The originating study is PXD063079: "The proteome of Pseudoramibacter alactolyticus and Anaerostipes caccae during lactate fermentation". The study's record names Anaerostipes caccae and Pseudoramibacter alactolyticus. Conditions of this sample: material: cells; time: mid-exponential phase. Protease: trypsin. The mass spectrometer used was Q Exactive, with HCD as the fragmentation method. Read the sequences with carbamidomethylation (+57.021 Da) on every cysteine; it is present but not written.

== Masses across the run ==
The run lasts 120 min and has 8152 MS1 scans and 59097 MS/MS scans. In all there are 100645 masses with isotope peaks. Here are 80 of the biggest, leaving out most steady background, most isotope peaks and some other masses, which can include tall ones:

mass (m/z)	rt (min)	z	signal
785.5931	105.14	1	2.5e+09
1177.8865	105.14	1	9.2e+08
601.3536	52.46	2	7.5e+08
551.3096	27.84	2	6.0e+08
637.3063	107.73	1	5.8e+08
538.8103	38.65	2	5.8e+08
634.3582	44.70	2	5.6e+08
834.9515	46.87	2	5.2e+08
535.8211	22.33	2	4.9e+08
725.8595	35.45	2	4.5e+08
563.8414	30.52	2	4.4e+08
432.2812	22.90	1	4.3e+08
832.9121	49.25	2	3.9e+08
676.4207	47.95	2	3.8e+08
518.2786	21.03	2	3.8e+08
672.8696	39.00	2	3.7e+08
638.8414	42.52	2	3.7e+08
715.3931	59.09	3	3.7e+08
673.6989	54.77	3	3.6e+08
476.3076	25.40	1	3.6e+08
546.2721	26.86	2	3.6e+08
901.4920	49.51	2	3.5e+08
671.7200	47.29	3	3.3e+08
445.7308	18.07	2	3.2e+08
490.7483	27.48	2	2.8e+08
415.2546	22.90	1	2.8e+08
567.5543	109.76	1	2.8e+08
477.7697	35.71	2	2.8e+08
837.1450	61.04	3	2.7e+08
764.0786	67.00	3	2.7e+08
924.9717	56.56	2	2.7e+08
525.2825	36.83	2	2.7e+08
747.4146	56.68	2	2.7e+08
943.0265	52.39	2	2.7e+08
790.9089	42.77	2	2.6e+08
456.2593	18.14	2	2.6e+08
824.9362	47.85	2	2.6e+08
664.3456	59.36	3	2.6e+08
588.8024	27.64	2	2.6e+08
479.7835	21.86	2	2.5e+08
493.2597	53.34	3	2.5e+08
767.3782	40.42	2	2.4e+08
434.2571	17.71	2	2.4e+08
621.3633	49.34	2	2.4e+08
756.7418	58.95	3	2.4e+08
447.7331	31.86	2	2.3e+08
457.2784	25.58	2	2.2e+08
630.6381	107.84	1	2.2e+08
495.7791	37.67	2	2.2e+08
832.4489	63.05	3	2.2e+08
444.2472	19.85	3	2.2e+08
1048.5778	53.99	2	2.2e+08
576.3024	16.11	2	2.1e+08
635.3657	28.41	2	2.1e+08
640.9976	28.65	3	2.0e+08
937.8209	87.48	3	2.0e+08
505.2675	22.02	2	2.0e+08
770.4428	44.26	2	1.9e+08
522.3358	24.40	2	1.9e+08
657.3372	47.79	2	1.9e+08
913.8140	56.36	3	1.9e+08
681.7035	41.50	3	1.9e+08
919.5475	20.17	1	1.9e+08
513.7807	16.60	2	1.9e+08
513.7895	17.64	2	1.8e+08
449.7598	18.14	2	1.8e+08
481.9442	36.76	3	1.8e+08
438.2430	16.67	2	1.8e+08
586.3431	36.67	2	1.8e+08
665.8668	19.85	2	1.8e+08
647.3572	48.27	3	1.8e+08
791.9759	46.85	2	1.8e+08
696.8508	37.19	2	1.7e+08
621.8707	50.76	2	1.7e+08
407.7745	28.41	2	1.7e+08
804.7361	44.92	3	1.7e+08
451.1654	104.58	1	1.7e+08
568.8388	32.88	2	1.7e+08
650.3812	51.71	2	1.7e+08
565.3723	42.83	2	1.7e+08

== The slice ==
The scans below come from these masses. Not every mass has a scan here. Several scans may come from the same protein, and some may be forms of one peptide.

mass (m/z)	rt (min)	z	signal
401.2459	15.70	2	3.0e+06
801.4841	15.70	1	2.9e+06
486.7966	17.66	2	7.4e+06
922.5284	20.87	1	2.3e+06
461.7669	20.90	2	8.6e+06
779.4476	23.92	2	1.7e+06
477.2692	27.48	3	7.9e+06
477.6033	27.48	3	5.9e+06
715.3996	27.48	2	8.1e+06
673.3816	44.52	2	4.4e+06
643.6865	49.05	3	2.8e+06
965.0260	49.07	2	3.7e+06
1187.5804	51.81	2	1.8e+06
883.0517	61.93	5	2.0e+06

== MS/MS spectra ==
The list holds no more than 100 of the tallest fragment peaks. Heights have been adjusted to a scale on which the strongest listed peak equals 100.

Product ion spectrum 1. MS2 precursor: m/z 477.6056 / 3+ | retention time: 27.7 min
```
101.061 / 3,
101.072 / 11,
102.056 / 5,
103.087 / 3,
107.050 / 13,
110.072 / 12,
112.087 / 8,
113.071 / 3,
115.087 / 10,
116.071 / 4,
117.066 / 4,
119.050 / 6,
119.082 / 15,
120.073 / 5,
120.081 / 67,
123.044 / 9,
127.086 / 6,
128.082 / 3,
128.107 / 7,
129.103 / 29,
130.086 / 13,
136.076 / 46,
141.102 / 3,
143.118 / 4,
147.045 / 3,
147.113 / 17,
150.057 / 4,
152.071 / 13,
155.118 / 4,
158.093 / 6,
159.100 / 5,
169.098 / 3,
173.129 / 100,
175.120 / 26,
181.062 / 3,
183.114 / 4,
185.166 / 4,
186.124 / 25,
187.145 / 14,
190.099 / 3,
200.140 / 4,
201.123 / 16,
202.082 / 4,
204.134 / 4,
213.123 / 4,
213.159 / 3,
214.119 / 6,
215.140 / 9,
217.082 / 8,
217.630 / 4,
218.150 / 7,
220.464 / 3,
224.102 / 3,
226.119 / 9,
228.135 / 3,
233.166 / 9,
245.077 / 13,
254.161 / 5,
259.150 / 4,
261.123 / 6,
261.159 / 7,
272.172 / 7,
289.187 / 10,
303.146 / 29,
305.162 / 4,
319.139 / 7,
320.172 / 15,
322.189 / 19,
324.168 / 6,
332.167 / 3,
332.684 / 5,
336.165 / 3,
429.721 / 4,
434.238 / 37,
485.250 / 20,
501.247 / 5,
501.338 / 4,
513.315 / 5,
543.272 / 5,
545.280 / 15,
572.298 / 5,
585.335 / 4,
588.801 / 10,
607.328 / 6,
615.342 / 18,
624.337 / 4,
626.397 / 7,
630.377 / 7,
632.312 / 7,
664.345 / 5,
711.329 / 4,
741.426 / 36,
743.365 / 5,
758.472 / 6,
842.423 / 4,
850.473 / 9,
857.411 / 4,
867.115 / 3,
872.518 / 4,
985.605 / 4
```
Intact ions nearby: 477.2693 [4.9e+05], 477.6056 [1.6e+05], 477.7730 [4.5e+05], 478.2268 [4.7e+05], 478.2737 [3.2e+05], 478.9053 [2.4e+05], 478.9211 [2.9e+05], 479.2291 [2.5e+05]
First choice: SIDELNKELVAAK isolated at M+1
Match probability: 98%
Marked peaks:
- imm(E), 102.06
- y1-18, 129.10
- y1-17, 130.09
- y1, 147.11
- a2, 173.13
- b2-18, 183.11
- y2-18, 200.14
- b2, 201.12
- y2, 218.15
- y3, 289.19
- y5, 501.34
- y11(2+), 615.34
- y6, 630.38
- y7, 758.47
- y8, 872.52
- y9, 985.61

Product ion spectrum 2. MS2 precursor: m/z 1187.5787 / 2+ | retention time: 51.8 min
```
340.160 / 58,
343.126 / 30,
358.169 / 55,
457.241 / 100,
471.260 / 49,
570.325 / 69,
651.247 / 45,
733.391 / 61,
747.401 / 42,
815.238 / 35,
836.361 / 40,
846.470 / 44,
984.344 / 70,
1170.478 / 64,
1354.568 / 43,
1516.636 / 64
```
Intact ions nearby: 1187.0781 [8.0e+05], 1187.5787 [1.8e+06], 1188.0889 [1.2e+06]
First choice: GAVSAAIYLAGKPAGM[+15.9949]YDMSDVIG isolated at M+1
Match probability: 35%
Could also be: GAVSAAIYLAGKPAGMYDM[+15.9949]SDVIG isolated at M+1 - 25%
Marked peaks (first sequence):
- b6, 457.24
- b7, 570.33
- PAGM[+15.9949]YD internal, 651.25
- b8, 733.39
- b9, 846.47

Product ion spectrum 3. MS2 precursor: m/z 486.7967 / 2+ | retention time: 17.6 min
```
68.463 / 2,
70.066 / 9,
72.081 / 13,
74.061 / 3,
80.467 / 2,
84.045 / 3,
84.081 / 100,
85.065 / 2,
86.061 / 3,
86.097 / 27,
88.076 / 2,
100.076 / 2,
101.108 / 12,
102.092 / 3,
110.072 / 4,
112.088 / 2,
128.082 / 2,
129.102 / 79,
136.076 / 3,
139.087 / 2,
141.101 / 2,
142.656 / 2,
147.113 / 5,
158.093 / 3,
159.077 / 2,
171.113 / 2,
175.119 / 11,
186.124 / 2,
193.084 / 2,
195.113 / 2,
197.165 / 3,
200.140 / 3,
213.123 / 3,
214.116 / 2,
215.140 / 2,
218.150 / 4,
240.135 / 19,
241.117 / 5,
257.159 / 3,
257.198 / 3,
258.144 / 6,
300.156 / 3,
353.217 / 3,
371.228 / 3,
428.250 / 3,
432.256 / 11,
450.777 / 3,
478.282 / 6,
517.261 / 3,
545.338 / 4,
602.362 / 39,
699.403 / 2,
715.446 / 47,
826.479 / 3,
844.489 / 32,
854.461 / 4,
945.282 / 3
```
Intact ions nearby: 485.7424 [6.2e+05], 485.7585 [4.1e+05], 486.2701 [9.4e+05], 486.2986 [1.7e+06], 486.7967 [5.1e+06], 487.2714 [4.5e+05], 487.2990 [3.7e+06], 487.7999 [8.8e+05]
First choice: KEIGISAVR
Match probability: 99%
Marked peaks:
- imm(V), 72.08
- imm(E-18), 84.05
- imm(K-17), 84.08
- imm(L/I), 86.10
- a1, 101.11
- imm(R-17), 112.09
- y1-17, 158.09
- SA internal, 159.08
- IG internal, 171.11
- y1, 175.12
- b2-18, 240.14
- b2-17, 241.12
- y2-17, 257.16
- b2, 258.14
- EIG internal, 300.16
- b3-18, 353.22
- b3, 371.23
- b4, 428.25
- y4, 432.26
- precursor-17(2+), 478.28
- y5, 545.34
- y6, 602.36
- b7, 699.40
- y7, 715.45
- y8-18, 826.48
- y8, 844.49

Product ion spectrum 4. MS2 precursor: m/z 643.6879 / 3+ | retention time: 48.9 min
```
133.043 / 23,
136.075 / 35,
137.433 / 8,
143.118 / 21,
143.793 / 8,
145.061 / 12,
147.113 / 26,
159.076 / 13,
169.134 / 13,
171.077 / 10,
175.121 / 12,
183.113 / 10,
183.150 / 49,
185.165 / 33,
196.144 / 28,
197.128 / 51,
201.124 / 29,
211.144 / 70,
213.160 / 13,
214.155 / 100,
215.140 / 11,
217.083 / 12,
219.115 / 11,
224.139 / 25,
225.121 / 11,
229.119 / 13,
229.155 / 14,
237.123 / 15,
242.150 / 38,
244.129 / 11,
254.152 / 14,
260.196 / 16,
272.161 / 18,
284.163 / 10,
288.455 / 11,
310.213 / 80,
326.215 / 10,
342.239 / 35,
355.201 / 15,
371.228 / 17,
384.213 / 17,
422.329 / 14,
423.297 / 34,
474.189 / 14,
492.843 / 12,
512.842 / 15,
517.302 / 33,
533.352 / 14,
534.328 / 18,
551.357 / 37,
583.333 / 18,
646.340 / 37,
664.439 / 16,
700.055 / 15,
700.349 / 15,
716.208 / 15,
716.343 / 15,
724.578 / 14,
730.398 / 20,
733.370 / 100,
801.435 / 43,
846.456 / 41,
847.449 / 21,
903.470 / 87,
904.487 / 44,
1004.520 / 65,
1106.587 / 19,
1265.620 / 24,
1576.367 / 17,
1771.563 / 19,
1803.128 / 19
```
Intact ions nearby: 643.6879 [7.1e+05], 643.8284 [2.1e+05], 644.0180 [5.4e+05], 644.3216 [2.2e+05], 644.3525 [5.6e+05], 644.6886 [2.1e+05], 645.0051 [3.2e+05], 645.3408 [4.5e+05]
First choice: QIPLVLCTTGLSEEQLK
Match probability: 99%
Marked peaks:
- imm(C(cam)), 133.04
- y1, 147.11
- a2, 214.16
- b2-18, 224.14
- b2-17, 225.12
- b2, 242.15
- TGL-18 internal, 254.15
- y2, 260.20
- TGL internal, 272.16
- PLV internal, 310.21
- y3-17, 371.23
- IPLV internal, 423.30
- y4, 517.30
- b5-18, 533.35
- b5-17, 534.33
- b5, 551.36
- y5, 646.34
- b6, 664.44
- y6-17, 716.34
- y6, 733.37
- y7, 846.46
- y8, 903.47
- y9, 1004.52
- y11, 1265.62

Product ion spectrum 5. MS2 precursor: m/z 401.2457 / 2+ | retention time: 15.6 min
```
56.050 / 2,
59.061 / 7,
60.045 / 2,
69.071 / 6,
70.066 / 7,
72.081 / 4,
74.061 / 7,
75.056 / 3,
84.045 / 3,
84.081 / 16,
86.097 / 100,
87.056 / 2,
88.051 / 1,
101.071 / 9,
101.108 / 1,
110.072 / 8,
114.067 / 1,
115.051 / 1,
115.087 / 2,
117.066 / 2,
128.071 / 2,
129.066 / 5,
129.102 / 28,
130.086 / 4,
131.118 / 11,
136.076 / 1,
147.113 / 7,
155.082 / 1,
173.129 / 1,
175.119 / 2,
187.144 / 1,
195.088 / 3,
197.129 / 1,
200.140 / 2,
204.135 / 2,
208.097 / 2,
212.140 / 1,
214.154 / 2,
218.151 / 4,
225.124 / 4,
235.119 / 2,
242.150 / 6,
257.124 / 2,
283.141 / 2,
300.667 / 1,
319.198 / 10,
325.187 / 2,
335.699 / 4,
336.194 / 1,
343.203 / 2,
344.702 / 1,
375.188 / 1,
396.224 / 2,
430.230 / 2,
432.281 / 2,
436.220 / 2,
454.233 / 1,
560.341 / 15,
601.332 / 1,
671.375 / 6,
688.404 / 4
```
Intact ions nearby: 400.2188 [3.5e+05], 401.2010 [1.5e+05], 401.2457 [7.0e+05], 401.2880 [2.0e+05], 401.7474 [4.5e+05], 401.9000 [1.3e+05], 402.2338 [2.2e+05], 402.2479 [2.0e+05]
First choice: IQGAITAK
Match probability: 99%
Marked peaks:
- imm(T), 74.06
- imm(Q-17), 84.05
- imm(K-17), 84.08
- imm(L/I), 86.10
- imm(Q), 101.07
- imm(K), 101.11
- GA internal, 129.07
- y1-18, 129.10
- y1-17, 130.09
- y1, 147.11
- y2-18, 200.14
- a2, 214.15
- y2, 218.15
- b2-17, 225.12
- b2, 242.15
- QGA internal, 257.12
- y3, 319.20
- y7-18(2+), 335.70
- y7-17(2+), 336.19
- y7(2+), 344.70
- y4, 432.28
- y6, 560.34
- y7-17, 671.38
- y7, 688.40

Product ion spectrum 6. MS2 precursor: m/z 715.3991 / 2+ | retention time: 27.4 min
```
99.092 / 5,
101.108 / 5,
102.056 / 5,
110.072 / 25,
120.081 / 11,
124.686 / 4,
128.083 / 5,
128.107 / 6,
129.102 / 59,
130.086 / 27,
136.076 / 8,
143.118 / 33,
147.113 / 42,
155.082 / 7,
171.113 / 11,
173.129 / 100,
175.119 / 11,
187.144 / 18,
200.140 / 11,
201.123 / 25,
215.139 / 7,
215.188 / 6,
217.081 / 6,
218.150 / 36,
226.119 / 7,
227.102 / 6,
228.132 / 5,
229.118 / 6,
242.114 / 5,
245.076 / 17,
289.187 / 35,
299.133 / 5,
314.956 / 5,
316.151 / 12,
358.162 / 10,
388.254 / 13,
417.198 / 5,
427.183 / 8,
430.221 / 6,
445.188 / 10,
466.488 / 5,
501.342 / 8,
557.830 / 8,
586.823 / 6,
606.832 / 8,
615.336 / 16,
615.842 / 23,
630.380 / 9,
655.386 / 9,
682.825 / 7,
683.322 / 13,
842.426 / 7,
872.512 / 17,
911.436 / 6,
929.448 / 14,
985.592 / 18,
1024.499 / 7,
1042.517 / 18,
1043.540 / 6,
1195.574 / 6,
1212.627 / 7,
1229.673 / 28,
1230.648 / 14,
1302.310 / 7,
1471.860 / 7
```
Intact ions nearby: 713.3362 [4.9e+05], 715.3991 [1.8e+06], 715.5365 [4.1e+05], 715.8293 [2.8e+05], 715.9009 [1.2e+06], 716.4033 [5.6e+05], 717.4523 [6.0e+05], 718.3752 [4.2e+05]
First choice: SIDELNKELVAAK
Match probability: 99%
Marked peaks:
- imm(K), 101.11
- imm(E), 102.06
- y1-18, 129.10
- y1-17, 130.09
- VA-28 internal, 143.12
- y1, 147.11
- VA internal, 171.11
- a2, 173.13
- y2-18, 200.14
- b2, 201.12
- DE-28 internal, 217.08
- y2, 218.15
- LN internal, 228.13
- ID internal, 229.12
- DE internal, 245.08
- y3, 289.19
- b3, 316.15
- IDE internal, 358.16
- y4, 388.25
- a4, 417.20
- b4-18, 427.18
- b4, 445.19
- y5, 501.34
- y10(2+), 557.83
- b11(2+), 606.83
- y11(2+), 615.34
- y11(2+) M+1, 615.84
- y6, 630.38
- y8, 872.51
- b8-18, 911.44
- b8, 929.45
- y9, 985.59
- b11, 1212.63
- y11, 1229.67

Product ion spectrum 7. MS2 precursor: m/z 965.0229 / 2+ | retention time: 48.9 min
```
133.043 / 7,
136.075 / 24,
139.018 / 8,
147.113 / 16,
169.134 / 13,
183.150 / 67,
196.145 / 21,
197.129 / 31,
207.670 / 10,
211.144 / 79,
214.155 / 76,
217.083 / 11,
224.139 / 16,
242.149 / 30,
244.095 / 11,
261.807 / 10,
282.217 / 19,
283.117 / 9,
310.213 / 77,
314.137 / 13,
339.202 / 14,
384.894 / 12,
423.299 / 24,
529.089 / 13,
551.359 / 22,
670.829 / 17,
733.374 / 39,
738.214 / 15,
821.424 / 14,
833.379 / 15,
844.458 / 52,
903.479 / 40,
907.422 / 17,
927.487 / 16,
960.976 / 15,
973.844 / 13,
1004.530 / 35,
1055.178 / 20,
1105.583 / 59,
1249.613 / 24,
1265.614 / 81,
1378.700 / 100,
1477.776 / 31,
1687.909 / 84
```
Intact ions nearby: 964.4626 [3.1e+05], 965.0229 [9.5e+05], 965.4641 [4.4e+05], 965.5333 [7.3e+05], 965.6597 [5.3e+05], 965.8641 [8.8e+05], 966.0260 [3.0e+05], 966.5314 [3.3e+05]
Same neutral mass as scan 4, at another charge and at about the same time. Shared peaks include scan 4's b2, b5, y1, y6, y8, y9 and y11.
First choice: QIPLVLCTTGLSEEQLK
Match probability: 98%
Marked peaks:
- imm(C(cam)), 133.04
- y1, 147.11
- IP-28 internal, 183.15
- IP internal, 211.14
- a2, 214.16
- SE internal, 217.08
- b2-18, 224.14
- b2, 242.15
- PLV internal, 310.21
- b3, 339.20
- IPLV internal, 423.30
- b5, 551.36
- y6, 733.37
- y15(2+), 844.46
- y8, 903.48
- y9, 1004.53
- y10, 1105.58
- y11, 1265.61
- y12, 1378.70
- y13, 1477.78
- y15, 1687.91

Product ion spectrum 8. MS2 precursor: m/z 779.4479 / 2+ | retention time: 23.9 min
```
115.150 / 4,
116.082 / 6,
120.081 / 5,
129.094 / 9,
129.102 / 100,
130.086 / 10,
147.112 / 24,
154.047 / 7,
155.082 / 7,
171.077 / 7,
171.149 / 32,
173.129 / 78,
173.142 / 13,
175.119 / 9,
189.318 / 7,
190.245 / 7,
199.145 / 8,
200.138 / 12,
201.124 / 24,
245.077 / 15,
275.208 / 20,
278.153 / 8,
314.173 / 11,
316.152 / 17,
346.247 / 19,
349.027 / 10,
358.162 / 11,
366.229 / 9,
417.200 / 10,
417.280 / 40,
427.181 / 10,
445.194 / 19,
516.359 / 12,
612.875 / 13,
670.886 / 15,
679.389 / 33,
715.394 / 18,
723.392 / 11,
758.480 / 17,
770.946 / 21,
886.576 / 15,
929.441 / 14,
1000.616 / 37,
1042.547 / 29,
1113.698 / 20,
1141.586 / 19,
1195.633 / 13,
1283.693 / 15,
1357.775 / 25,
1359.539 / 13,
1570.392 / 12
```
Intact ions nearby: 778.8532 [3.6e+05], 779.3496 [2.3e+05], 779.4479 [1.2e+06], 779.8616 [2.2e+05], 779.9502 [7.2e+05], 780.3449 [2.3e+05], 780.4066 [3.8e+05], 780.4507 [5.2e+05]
Relative to scan 6, this peptide measures about 128.10 Da heavier. The peaks in common include that scan's b2, b3, b4 and y1. Moved by the same mass: that scan's y2 to 346.25 (y3 here), y3 to 417.28 (y4 here), y4 to 516.36 (y5 here), y6 to 758.48 (y7 here), y8 to 1000.62 (y9 here).
First choice: SIDELNKELVAAKK
Match probability: 99%
Marked peaks:
- y1-18, 129.10
- y1-17, 130.09
- y1, 147.11
- a2, 173.13
- AK internal, 200.14
- b2, 201.12
- DE internal, 245.08
- y2, 275.21
- b3, 316.15
- y3, 346.25
- IDE internal, 358.16
- a4, 417.20
- y4, 417.28
- b4-18, 427.18
- b4, 445.19
- y5, 516.36
- y11-18(2+), 612.88
- y12-17(2+), 670.89
- y12(2+), 679.39
- y7, 758.48
- precursor-17(2+), 770.95
- y8, 886.58
- y9, 1000.62
- b9, 1042.55
- y10, 1113.70
- b11-17, 1195.63
- b12, 1283.69
- y12, 1357.78

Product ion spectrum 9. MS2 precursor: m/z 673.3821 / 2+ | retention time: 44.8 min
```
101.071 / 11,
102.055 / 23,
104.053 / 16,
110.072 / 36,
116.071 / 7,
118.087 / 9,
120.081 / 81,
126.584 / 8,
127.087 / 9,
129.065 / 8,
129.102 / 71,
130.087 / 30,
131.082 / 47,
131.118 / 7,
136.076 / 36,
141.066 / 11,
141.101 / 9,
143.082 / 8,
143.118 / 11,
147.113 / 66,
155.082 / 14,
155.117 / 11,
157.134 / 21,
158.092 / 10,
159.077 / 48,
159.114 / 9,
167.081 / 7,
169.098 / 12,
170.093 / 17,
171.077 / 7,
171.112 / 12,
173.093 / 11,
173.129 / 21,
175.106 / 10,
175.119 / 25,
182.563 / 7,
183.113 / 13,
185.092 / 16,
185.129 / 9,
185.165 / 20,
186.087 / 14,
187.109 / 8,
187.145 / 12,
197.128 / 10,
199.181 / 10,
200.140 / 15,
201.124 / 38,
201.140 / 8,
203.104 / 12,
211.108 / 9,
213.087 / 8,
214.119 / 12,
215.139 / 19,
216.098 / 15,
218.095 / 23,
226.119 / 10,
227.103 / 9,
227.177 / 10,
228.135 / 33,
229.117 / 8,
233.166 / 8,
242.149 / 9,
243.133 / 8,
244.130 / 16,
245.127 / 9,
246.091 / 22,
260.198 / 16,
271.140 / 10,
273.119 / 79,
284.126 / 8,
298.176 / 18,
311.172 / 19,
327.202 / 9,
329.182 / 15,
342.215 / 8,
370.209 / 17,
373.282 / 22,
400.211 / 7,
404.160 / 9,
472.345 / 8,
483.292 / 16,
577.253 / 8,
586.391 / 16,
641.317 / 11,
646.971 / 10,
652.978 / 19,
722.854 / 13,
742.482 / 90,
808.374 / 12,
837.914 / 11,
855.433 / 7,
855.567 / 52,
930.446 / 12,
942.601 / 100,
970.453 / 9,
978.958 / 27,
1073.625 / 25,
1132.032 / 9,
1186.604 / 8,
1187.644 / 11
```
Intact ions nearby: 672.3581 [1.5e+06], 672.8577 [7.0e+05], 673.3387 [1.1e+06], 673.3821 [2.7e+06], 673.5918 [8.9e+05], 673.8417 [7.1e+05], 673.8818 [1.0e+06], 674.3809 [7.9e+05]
First choice: SANMSLGVNVLLK
Match probability: 99%
Marked peaks:
- imm(M), 104.05
- y1-18, 129.10
- y1-17, 130.09
- a2, 131.08
- b2-18, 141.07
- y1, 147.11
- b2, 159.08
- a3, 245.13
- y2, 260.20
- GVN internal, 271.14
- b3, 273.12
- NVL internal, 327.20
- GVNV internal, 370.21
- y3, 373.28
- b4, 404.16
- y4, 472.35
- y5, 586.39
- y7, 742.48
- y8, 855.57
- y9, 942.60
- y10, 1073.63

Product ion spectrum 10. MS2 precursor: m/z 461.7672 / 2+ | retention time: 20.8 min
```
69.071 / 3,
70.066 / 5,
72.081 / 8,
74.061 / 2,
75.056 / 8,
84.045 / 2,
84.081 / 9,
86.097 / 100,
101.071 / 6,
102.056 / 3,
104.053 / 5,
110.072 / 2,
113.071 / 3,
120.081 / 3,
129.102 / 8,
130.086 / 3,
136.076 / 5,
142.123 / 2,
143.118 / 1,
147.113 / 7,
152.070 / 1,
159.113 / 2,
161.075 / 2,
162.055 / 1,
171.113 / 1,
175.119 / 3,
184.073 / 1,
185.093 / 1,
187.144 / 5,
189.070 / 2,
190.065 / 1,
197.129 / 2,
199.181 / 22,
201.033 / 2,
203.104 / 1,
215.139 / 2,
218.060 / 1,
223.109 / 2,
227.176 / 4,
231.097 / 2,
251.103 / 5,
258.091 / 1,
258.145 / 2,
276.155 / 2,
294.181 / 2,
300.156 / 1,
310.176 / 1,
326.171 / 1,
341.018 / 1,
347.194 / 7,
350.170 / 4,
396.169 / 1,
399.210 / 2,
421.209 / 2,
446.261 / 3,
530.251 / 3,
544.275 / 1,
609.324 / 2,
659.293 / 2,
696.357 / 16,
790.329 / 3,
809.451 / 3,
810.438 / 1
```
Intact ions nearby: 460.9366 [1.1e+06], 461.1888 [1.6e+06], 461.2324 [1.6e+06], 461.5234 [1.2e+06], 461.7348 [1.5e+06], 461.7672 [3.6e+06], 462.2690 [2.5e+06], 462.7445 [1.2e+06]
First choice: LLSYVAEK
Match probability: 99%
Marked peaks:
- imm(V), 72.08
- imm(E-18), 84.05
- imm(K-17), 84.08
- imm(L/I), 86.10
- imm(E), 102.06
- y1-18, 129.10
- y1-17, 130.09
- imm(Y), 136.08
- VA-28 internal, 143.12
- y1, 147.11
- VA internal, 171.11
- a2, 199.18
- SY-28 internal, 223.11
- b2, 227.18
- SY internal, 251.10
- y2-18, 258.15
- y2, 276.16
- VAE internal, 300.16
- y3, 347.19
- SYV internal, 350.17
- SYVA internal, 421.21
- y4, 446.26
- y5, 609.32
- y6, 696.36

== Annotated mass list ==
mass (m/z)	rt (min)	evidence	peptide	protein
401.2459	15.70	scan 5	IQGAITAK	rpmC
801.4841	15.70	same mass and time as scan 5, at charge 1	IQGAITAK	rpmC
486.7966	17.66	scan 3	KEIGISAVR	dapB
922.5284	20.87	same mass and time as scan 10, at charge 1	LLSYVAEK	dapB
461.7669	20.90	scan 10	LLSYVAEK	dapB
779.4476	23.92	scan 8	SIDELNKELVAAKK	rpmC
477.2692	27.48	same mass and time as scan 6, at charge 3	SIDELNKELVAAK	rpmC
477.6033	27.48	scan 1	SIDELNKELVAAK isolated at M+1	rpmC
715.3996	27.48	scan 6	SIDELNKELVAAK	rpmC
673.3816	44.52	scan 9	SANMSLGVNVLLK	dapB
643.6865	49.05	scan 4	QIPLVLCTTGLSEEQLK	dapB
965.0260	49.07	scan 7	QIPLVLCTTGLSEEQLK	dapB
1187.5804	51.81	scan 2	GAVSAAIYLAGKPAGM[+15.9949]YDMSDVIG isolated at M+1 (only a guess)	dapB, if the peptide is right
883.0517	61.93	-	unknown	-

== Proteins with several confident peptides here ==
- Scans 1, 5, 6 and 8: 3 peptides of Large ribosomal subunit protein uL29 (rpmC, B0MGU5, Anaerostipes caccae). These scans cover residues 14-27 and 57-64 of its 67 residues.
- Scans 3, 4, 7, 9 and 10: 4 peptides of 4-hydroxy-tetrahydrodipicolinate reductase (dapB, B0M934, Anaerostipes caccae). These scans cover residues 71-95, 109-121 and 186-194 of its 251 residues. Scan 2 may belong here too.